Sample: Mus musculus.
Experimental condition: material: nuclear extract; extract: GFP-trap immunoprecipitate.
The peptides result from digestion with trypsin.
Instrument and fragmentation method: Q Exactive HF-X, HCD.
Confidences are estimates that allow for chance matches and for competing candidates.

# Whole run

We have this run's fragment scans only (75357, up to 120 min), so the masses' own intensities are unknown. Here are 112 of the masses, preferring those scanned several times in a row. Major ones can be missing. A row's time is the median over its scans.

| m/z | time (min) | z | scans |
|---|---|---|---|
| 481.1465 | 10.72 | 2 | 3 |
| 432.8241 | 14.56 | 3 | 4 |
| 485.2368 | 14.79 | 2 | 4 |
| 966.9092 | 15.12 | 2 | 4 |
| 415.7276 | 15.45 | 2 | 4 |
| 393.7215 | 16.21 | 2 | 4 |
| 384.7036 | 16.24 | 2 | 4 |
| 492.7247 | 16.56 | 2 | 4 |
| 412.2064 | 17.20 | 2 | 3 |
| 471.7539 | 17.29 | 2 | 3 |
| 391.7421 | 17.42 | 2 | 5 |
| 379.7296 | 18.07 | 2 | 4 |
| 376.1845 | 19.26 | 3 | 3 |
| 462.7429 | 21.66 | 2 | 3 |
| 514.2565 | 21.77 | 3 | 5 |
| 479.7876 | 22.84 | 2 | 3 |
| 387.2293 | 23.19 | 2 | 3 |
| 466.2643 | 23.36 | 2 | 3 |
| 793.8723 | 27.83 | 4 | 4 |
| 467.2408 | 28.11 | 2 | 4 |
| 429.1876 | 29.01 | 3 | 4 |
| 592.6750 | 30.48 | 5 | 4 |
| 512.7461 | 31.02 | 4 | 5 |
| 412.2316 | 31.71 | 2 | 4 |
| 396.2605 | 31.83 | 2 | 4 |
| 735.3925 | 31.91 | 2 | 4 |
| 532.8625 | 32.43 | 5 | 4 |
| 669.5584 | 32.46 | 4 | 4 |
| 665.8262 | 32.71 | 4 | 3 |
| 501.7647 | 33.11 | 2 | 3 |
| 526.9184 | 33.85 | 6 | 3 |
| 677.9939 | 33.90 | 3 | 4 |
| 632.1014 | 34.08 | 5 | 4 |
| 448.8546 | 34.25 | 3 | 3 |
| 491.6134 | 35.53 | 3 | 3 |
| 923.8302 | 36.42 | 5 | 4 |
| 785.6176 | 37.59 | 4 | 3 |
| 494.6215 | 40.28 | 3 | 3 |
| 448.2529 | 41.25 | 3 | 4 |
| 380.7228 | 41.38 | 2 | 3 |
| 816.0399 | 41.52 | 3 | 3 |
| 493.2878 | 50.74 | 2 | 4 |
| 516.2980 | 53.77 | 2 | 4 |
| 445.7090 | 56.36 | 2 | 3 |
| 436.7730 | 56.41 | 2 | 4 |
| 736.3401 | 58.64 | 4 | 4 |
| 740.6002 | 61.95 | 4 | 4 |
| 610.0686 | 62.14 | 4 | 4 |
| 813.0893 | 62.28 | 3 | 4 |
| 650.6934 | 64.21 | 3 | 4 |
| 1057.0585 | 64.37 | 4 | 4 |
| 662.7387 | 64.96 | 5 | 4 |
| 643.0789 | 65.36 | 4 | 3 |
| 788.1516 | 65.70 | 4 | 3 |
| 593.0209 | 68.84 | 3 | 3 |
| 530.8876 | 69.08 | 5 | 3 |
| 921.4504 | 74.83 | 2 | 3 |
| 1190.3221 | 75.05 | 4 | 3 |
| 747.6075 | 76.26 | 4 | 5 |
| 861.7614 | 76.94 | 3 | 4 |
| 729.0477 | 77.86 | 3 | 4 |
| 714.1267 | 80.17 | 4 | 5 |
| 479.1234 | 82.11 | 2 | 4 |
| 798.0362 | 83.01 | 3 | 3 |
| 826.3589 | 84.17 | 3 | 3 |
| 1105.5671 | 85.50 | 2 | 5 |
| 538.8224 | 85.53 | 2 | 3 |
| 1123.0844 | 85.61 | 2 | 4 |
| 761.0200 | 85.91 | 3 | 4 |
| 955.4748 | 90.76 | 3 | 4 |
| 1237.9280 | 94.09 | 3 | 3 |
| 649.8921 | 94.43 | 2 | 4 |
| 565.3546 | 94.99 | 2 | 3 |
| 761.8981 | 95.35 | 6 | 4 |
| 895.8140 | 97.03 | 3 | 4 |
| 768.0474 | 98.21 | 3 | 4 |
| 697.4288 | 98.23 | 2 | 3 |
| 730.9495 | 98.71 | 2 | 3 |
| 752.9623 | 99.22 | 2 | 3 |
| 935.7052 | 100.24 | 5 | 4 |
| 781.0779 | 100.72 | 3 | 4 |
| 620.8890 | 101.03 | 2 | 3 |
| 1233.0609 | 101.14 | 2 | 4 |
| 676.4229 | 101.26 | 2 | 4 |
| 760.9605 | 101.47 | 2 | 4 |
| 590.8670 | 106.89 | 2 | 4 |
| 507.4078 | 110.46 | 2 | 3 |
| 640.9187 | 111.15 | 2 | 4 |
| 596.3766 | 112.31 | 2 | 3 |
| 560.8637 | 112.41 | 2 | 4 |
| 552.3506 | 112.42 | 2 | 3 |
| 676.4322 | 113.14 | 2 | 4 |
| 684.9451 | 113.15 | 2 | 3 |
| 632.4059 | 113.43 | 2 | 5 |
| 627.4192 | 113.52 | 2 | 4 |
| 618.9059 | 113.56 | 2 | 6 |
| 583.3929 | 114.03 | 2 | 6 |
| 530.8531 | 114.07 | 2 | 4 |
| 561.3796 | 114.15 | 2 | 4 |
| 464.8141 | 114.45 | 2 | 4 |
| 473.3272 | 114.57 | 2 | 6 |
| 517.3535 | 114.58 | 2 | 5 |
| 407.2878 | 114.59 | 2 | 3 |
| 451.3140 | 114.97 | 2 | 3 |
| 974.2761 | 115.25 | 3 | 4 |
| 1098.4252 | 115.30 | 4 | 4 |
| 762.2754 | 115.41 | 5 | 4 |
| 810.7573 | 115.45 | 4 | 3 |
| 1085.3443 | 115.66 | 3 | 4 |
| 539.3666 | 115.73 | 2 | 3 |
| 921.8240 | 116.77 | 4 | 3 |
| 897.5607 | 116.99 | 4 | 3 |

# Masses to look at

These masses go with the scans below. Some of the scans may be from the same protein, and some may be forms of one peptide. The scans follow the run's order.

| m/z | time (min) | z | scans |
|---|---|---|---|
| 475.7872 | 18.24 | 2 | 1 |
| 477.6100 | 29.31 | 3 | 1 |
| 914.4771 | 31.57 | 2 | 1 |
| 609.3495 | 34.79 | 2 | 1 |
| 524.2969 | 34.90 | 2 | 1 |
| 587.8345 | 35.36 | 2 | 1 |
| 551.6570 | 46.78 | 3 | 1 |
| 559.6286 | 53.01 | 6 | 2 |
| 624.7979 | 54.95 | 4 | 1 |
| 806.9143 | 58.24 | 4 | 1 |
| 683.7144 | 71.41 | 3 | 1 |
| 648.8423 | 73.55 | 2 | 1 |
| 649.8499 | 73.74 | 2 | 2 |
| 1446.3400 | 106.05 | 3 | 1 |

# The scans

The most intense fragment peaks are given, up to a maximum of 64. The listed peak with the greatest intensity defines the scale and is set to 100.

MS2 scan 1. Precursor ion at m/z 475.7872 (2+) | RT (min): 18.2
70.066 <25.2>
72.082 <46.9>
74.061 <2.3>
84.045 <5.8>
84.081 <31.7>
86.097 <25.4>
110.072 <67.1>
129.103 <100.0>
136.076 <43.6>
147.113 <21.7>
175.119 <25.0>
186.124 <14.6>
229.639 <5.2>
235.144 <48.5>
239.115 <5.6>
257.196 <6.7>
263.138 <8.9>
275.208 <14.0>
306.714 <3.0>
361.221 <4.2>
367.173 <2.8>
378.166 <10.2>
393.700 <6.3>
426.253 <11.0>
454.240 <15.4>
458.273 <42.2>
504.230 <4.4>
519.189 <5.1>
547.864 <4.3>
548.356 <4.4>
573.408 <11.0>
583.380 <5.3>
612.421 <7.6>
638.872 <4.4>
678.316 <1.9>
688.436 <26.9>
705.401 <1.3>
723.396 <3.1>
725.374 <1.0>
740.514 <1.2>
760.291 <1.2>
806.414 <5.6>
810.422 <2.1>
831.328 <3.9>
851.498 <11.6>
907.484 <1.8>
Fragment assignments:
mz,ion
147.11,y1+ +K
275.21,y2+ +K
573.41,y5+ +LGK
688.44,y6+ +D
851.50,y7+ +Y
426.25,y7++
263.14,b2+ +VY
378.17,b3+ +D
129.10,y1-H2O+
257.20,y2-H2O+
235.14,a2+
72.08,immonium V
84.08,immonium K-NH3
86.10,immonium L/I
136.08,immonium Y
Candidate: VYDLGKKK, probability 99%

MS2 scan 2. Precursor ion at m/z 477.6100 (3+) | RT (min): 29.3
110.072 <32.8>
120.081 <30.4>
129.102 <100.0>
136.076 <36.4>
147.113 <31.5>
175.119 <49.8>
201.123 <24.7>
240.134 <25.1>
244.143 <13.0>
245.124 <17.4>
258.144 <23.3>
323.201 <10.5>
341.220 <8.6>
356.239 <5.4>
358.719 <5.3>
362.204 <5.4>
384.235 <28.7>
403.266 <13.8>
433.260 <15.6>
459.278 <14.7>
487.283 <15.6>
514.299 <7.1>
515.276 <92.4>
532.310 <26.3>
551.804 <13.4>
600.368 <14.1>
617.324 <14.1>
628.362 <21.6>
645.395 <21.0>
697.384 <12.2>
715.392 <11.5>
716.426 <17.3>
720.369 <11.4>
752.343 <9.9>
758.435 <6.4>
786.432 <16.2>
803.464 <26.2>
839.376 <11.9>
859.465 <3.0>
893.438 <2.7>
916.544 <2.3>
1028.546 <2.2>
Fragment assignments:
mz,ion
147.11,y1+ +K
403.27,y3+ +KQ
532.31,y4+ +E
645.40,y5+ +I
323.20,y5++
716.43,y6+ +A
358.72,y6++
803.46,y7+ +S
916.54,y8+ +I
384.24,b4+
515.28,b5+ +M
258.14,b5++
628.36,b6+ +I
715.39,b7+ +S
786.43,b8+ +A
1028.55,b10+ +IE
129.10,y1-H2O+
514.30,y4-H2O+
697.38,b7-H2O+
356.24,a4+
487.28,a5+
600.37,a6+
758.44,a8+
201.12,int. IS
Candidate: GRAVMISAIEKQK, probability 99%

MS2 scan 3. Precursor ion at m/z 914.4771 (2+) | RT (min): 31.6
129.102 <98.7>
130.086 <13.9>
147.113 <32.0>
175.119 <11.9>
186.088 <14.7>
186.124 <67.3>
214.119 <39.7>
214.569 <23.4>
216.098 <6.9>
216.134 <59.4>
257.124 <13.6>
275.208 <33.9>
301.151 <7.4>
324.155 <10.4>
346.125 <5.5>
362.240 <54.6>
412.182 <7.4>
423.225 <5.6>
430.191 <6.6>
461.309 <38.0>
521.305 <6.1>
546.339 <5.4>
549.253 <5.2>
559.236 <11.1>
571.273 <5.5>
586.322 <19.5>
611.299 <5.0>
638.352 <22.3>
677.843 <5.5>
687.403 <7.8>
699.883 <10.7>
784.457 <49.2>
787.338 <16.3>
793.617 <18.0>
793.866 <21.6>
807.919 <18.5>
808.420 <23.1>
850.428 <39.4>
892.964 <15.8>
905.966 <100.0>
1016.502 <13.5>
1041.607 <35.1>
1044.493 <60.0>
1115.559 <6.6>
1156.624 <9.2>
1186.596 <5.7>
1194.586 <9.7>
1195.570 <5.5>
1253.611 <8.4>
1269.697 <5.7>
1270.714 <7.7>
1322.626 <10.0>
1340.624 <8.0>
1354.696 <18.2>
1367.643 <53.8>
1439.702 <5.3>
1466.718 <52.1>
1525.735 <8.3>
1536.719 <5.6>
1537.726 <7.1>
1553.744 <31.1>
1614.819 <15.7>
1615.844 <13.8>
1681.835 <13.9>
Fragment assignments:
mz,ion
147.11,y1+ +K
275.21,y2+ +K
362.24,y3+ +S
461.31,y4+ +V
687.40,y6+ +PE
784.46,y7+ +P
1041.61,y9+ +RT
521.31,y9++
1156.62,y10+ +D
699.88,y12++ +EL
1614.82,y14+ +SE
807.92,y14++
214.12,b2+ +NV
301.15,b3+ +S
430.19,b4+ +E
559.24,b5+ +E
787.34,b7+ +LD
1044.49,b9+ +RT
571.27,b10++ +P
1367.64,b12+ +PE
1466.72,b13+ +V
1553.74,b14+ +S
1681.84,b15+ +K
129.10,y1-H2O+
130.09,y1-NH3+
412.18,b4-H2O+
1536.72,b14-NH3+
186.12,a2+
1016.50,a9+
905.97,p-NH3++
216.13,int. SK
324.16,int. PPE
346.13,int. SEE
423.23,int. PPEV
638.35,int. PPEVSK
808.42,y14++ isotope
1537.73,b14-NH3+ isotope
Candidate: NVSEELDRTPPEVSKK, probability 99%

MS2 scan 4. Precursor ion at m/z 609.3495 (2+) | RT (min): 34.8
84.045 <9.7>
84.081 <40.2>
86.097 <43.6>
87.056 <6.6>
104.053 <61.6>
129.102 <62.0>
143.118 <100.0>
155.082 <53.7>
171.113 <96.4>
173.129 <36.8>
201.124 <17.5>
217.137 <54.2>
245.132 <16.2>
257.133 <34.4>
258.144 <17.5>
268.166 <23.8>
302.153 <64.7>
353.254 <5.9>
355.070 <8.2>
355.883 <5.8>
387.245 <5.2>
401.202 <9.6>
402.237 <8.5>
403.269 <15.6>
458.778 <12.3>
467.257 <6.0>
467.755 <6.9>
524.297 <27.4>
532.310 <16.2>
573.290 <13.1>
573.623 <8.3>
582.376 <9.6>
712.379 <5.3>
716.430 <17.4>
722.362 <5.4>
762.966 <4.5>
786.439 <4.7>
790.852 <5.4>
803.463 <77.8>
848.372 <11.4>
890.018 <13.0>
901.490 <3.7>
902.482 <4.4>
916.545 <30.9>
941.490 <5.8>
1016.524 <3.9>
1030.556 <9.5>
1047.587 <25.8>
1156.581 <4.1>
Against scan 2, the neutral mass is about 213.12 Da lighter. Recurring here: scan 2's y3+, y4+, y6+, y7+ and y8+. Moved by the same mass: that scan's b4+ to 171.11 (b2+ here), b5+ to 302.15 (b3+ here).
Fragment assignments:
mz,ion
403.27,y3+ +KQK
532.31,y4+ +E
716.43,y6+ +AI
803.46,y7+ +S
402.24,y7++
916.55,y8+ +I
458.78,y8++
1047.59,y9+ +M
524.30,y9++
171.11,b2+ +AV
302.15,b3+ +M
129.10,y1-H2O+
258.14,y2-NH3+
786.44,y7-NH3+
1030.56,y9-NH3+
143.12,a2+
173.13,int. IS-CO
201.12,int. IS
217.14,int. MI-CO
245.13,int. MI
401.20,int. SAIE
84.05,immonium E-H2O
84.08,immonium K-NH3
86.10,immonium L/I
104.05,immonium M
Candidate: AVMISAIEKQK, probability 99%

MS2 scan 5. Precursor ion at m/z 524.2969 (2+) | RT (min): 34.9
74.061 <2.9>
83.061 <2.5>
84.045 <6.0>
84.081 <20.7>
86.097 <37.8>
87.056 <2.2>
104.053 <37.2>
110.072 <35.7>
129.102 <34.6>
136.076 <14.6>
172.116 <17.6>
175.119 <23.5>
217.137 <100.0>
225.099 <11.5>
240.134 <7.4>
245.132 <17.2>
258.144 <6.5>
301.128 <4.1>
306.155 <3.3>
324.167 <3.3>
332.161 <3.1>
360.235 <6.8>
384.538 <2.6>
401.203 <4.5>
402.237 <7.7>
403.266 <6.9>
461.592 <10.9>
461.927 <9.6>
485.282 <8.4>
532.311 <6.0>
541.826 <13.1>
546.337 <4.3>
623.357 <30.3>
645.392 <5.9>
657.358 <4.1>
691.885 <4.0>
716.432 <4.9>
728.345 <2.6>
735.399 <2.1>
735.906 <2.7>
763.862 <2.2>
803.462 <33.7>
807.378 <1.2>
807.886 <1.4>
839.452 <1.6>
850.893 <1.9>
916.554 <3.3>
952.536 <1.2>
Relative to scan 4, the neutral mass is about 170.11 Da lighter. Recurring here: that scan's y3+, y4+, y6+, y7+, y7++ and y8+.
Fragment assignments:
mz,ion
403.27,y3+ +KQK
532.31,y4+ +E
645.39,y5+ +I
716.43,y6+ +A
803.46,y7+ +S
402.24,y7++
916.55,y8+ +I
245.13,b2+ +MI
332.16,b3+ +S
129.10,y1-H2O+
258.14,y2-NH3+
217.14,a2+
401.20,int. SAIE
84.05,immonium E-H2O
84.08,immonium K-NH3
86.10,immonium L/I
104.05,immonium M
Candidate: MISAIEKQK, probability 99%

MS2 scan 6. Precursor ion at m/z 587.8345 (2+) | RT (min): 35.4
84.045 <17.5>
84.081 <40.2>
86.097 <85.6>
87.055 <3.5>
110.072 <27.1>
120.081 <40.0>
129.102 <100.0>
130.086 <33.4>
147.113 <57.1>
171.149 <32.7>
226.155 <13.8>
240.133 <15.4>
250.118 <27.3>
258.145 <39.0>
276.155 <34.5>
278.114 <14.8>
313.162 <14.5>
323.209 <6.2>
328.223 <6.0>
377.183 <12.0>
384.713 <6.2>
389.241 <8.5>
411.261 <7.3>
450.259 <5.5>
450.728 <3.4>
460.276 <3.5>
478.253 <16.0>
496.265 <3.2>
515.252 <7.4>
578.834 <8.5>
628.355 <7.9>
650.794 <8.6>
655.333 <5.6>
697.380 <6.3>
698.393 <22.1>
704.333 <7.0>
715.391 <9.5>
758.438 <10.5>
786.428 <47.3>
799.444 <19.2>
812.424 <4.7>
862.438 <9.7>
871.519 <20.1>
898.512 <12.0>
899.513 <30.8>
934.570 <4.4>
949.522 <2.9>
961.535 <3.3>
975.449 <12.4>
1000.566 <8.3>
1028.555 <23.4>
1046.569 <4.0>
Against scan 2, this peptide measures about 256.15 Da lighter. Recurring here: that scan's b5++, b6+, b7+, b8+, b10+ and y1+. Shifted by that mass: that scan's y4+ to 276.16 (y2+ here), y5+ to 389.24 (y3+ here), y6+ to 460.28 (y4+ here).
Fragment assignments:
mz,ion
147.11,y1+ +K
276.16,y2+ +E
389.24,y3+ +I
460.28,y4+ +A
961.54,y9+
258.15,b5++
628.36,b6+ +I
715.39,b7+ +S
786.43,b8+ +A
899.51,b9+ +I
450.26,b9++
1028.56,b10+ +E
129.10,y1-H2O+
130.09,y1-NH3+
697.38,b7-H2O+
384.71,b8-H2O++
758.44,a8+
871.52,a9+
1000.57,a10+
578.83,p-H2O++
84.05,immonium E-H2O
84.08,immonium K-NH3
86.10,immonium L/I
Candidate: GRAVMISAIEK, probability 99%

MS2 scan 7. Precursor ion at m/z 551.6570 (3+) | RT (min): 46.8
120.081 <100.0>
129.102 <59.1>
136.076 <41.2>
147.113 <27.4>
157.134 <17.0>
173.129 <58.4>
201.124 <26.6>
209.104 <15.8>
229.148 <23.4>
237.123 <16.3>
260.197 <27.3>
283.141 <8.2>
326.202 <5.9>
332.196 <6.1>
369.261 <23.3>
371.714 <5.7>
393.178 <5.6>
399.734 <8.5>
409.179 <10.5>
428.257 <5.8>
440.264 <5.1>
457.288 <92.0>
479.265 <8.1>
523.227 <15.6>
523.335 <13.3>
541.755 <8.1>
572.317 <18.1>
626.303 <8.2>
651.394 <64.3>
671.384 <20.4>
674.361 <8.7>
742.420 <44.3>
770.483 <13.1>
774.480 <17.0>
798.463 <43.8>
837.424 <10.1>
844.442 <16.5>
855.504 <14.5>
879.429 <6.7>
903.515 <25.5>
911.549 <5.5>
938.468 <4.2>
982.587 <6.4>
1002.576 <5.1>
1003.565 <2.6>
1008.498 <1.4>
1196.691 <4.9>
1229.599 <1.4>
Fragment assignments:
mz,ion
457.29,y4+
229.15,y4++
572.32,y5+ +D
671.38,y6+ +V
742.42,y7+ +A
371.71,y7++
855.50,y8+ +L
428.26,y8++
1002.58,y9+ +F
369.26,b3+ +RIV
523.34,b5+ +PG
651.39,b6+ +Q
326.20,b6++
798.46,b7+ +F
399.73,b7++
911.55,b8+ +L
982.59,b9+ +A
1196.69,b11+ +VD
440.26,y4-NH3+
283.14,int. PGQ
332.20,int. FLA
120.08,immonium F
Candidate: RIVPGQFLAVDPKGR, probability 99%

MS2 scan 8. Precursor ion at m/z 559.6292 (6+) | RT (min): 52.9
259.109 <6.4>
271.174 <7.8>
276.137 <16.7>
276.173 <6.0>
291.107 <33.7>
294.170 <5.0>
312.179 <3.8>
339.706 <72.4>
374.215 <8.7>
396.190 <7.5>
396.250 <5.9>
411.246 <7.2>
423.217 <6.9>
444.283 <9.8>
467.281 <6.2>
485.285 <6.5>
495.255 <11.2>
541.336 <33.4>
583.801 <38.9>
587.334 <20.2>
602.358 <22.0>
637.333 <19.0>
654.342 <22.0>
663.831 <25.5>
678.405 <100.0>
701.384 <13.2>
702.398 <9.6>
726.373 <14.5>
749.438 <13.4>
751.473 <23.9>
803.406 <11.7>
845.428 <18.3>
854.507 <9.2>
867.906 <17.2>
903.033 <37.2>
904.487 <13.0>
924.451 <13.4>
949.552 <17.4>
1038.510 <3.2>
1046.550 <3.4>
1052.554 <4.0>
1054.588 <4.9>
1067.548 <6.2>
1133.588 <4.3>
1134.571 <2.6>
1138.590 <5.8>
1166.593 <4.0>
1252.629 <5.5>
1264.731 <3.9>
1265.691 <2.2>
Fragment assignments:
mz,ion
374.22,y3+ +AQR
904.49,y8+
1067.55,y9+ +Y
1138.59,y10+ +A
1252.63,y11+ +N
867.91,y15++
924.45,y16++ +I
276.17,b2+ +KF
1052.55,b9+
1166.59,b10+ +N
583.80,b10++
485.29,y4-NH3+
Candidate: KFVIHPESNNLIIIETDHNAYTEATKAQR, probability 90%

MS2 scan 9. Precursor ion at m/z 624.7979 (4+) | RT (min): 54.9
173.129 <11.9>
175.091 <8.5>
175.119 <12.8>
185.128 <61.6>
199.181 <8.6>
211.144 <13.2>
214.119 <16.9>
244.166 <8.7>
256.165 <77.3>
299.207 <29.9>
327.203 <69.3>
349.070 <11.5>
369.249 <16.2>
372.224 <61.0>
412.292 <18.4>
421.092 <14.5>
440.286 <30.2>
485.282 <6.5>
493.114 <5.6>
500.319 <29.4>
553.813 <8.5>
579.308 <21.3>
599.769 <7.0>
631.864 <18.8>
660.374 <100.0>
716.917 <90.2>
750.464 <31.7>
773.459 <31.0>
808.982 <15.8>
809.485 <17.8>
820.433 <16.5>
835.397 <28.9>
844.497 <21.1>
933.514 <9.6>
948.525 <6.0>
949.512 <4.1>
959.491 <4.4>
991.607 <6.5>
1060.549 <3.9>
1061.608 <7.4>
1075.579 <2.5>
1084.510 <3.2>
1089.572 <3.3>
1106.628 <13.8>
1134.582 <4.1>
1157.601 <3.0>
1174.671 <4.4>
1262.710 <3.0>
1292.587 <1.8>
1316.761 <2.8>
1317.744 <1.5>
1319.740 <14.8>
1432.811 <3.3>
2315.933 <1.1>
Fragment assignments:
mz,ion
175.12,y1+ +R
959.49,y8+
1060.55,y9+ +T
1157.60,y10+ +P
579.31,y10++
211.14,b2+ +LP
Candidate: LPPNTNDEVDEDPTGNKALWDR, probability 60%
Probably co-isolated: LAAAILGGVDQIHIKPGAK (3+), giving b2+ 185.13, b3+ 256.17, b4+ 327.20, y4+ 372.22, b5+ 440.29, y5+ 500.32, y7+ 750.46, y9+ 991.61, y10+ 1106.63, y13+ 1319.74

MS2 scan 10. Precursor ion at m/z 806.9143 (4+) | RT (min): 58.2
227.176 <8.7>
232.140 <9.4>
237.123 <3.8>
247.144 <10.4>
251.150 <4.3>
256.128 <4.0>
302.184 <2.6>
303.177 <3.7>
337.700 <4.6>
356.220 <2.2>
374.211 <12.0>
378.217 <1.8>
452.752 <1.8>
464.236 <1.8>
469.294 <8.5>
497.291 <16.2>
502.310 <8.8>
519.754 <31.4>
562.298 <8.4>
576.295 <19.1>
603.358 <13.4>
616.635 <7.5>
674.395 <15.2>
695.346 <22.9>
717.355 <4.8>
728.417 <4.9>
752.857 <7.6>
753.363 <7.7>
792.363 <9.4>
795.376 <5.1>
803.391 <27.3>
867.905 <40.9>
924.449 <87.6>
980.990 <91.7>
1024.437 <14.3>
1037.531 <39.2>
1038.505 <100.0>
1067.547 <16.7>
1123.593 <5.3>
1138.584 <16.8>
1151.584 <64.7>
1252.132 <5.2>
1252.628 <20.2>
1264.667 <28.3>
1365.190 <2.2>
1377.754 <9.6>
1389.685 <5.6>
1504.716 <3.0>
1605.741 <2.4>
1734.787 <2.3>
Relative to scan 8, this peptide measures about 128.10 Da lighter. Shared peaks include that scan's y3+, y9+, y10+, y11+ and y15++. Shifted by that mass, divided by the ion's charge: that scan's b9+ to 924.45 (b8+ here), b10+ to 1038.51 (b9+ here), b10++ to 519.75 (b9++ here).
Fragment assignments:
mz,ion
303.18,y2+ +QR
374.21,y3+ +A
502.31,y4+ +K
603.36,y5+ +T
302.18,y5++
674.40,y6+ +A
337.70,y6++
1067.55,y9+ +YTE
1138.58,y10+ +A
1252.63,y11+ +N
1389.69,y12+ +H
695.35,y12++
1504.72,y13+ +D
752.86,y13++
803.39,y14++ +T
867.91,y15++ +E
616.64,y16+++ +I
980.99,y17++ +I
1037.53,y18++ +I
247.14,b2+ +FV
497.29,b4+ +IH
924.45,b8+
1038.51,b9+ +N
519.75,b9++
1151.58,b10+ +L
576.30,b10++
1264.67,b11+ +I
1377.75,b12+ +I
469.29,a4+
1123.59,a10+
227.18,int. LI
251.15,int. IH
356.22,int. IIE
753.36,y13++ isotope
Candidate: FVIHPESNNLIIIETDHNAYTEATKAQR, probability 99%

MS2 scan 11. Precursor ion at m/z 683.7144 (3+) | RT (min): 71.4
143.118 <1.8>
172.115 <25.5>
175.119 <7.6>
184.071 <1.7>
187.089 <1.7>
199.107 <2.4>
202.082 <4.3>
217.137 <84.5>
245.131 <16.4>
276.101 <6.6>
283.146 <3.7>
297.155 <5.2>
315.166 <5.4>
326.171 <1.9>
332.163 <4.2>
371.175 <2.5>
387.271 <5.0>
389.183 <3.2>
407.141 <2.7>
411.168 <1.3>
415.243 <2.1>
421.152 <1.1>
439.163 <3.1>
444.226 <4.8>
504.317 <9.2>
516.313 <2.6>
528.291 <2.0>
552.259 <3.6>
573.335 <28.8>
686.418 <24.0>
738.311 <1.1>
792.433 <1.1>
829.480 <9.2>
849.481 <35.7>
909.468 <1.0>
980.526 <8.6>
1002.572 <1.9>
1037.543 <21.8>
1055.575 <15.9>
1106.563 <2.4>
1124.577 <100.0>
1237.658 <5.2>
Fragment assignments:
mz,ion
792.43,y6+
1002.57,y8+ +PL
143.12,a2+
Candidate: LGAVFNQVAFPLQYTPRK, probability 45%

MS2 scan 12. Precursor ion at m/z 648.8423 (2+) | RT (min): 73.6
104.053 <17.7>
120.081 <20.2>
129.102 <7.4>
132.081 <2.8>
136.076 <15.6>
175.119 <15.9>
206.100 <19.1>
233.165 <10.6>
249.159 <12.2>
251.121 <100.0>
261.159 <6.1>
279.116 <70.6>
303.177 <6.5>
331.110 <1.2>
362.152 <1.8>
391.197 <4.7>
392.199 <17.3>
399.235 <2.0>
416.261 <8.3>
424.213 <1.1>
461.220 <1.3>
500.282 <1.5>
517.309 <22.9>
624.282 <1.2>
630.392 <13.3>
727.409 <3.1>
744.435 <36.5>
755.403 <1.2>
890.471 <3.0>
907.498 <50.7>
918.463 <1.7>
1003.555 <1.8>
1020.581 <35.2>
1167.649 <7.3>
Fragment assignments: no assignments
Candidate: no reliable match

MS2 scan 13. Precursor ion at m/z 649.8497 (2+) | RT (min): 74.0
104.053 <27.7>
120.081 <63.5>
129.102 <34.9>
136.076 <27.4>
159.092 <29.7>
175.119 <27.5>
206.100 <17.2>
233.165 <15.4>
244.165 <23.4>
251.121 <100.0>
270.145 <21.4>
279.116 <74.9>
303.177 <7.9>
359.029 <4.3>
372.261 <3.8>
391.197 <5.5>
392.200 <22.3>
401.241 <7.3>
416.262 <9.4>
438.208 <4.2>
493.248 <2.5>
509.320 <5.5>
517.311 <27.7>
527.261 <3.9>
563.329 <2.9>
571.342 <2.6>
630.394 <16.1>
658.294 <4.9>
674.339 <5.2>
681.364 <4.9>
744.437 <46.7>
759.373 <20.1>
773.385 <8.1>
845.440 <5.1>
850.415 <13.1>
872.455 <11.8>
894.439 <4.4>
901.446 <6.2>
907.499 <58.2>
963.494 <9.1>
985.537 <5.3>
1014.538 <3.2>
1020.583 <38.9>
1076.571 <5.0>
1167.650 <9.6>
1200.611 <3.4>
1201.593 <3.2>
Fragment assignments:
mz,ion
175.12,y1+ +R
303.18,y2+ +Q
416.26,y3+ +L
517.31,y4+ +T
630.39,y5+ +L
744.44,y6+ +N
907.50,y7+ +Y
1020.58,y8+ +L
1167.65,y9+ +F
279.12,b2+ +MF
392.20,b3+ +L
251.12,a2+
391.20,int. LYN
104.05,immonium M
120.08,immonium F
136.08,immonium Y
Candidate: MFLYNLTLQR, probability 99%
Probably co-isolated: SSIIVAADESTISWGPSPTFGELGYGDHKPK (5+), giving y2+ 244.17, y3+ 372.26, b4+ 401.24, y4+ 509.32, b6+ 571.34, y6+ 681.36, y9+ 1014.54

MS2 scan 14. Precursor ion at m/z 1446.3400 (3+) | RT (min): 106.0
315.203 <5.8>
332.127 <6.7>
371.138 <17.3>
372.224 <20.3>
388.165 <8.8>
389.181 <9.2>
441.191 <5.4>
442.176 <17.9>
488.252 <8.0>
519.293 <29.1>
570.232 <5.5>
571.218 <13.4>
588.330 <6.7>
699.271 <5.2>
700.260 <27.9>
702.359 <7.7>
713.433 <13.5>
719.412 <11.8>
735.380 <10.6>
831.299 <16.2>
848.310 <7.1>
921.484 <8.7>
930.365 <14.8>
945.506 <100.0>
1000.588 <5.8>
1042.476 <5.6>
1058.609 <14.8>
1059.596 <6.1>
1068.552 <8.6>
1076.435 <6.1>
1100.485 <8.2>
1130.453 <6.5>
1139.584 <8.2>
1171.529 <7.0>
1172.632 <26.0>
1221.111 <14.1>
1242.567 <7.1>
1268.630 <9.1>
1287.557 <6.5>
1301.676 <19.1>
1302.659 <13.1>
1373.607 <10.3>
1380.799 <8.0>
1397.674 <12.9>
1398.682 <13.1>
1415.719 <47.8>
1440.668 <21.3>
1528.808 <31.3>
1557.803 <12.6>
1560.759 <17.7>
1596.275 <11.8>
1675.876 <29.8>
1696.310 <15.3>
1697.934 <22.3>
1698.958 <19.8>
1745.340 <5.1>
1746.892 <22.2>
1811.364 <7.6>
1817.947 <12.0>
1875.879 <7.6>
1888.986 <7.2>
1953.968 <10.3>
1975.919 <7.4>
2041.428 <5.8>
Fragment assignments:
mz,ion
315.20,y3+ +APK
372.22,y4+ +G
519.29,y5+ +F
719.41,y7+ +SI
945.51,y9+ +PE
1172.63,y11+ +NL
1301.68,y12+ +E
1415.72,y13+ +N
1528.81,y14+ +L
1675.88,y15+ +F
1817.95,y17+ +AA
1888.99,y18+ +A
1745.34,y33++
388.17,b3+ +QQM
1076.44,b9+
1398.68,y13-NH3+
371.14,b3-NH3+
441.19,b4-H2O+
442.18,b4-NH3+
570.23,b5-H2O+
571.22,b5-NH3+
699.27,b6-H2O+
700.26,b6-NH3+
831.30,b7-NH3+
930.37,b8-NH3+
1130.45,b10-NH3+
1287.56,b24-NH3++
1440.67,p-NH3+++
332.13,int. MAE
Candidate: QQMAEEMVEAAGEDERELAAEMAAAFLNENLPESIFGAPK, probability 90%

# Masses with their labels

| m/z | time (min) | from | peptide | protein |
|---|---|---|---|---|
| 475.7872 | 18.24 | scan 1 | VYDLGKKK | Sf3b3 |
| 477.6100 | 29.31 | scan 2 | GRAVMISAIEKQK | Sf3b3 |
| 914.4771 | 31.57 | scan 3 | NVSEELDRTPPEVSKK | Sf3b3 |
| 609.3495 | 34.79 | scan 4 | AVMISAIEKQK | Sf3b3 |
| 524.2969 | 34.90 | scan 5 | MISAIEKQK | Sf3b3 |
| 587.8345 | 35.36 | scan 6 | GRAVMISAIEK | Sf3b3 |
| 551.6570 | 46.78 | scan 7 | RIVPGQFLAVDPKGR | Sf3b3 |
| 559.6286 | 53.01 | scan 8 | KFVIHPESNNLIIIETDHNAYTEATKAQR | Sf3b3 |
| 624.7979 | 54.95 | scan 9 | LPPNTNDEVDEDPTGNKALWDR (uncertain) | Sf3b3, if the peptide is right |
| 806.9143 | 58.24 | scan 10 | FVIHPESNNLIIIETDHNAYTEATKAQR | Sf3b3 |
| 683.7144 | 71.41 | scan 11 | LGAVFNQVAFPLQYTPRK (only a guess) | Sf3b3, if the peptide is right |
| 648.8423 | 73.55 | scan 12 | no label | - |
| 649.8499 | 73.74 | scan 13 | MFLYNLTLQR | Sf3b3 |
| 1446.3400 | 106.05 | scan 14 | QQMAEEMVEAAGEDERELAAEMAAAFLNENLPESIFGAPK | Sf3b3 |

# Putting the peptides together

- Scans 1, 2, 3, 4, 5, 6, 7, 8, 10, 13 and 14: 11 peptides of Splicing factor 3B subunit 3 (Sf3b3, Q921M3). These scans cover residues 1-10, 114-139, 787-815, 817-856, 969-976 and 1192-1207 of its 1217 residues. Scans 9 and 11 may belong here too.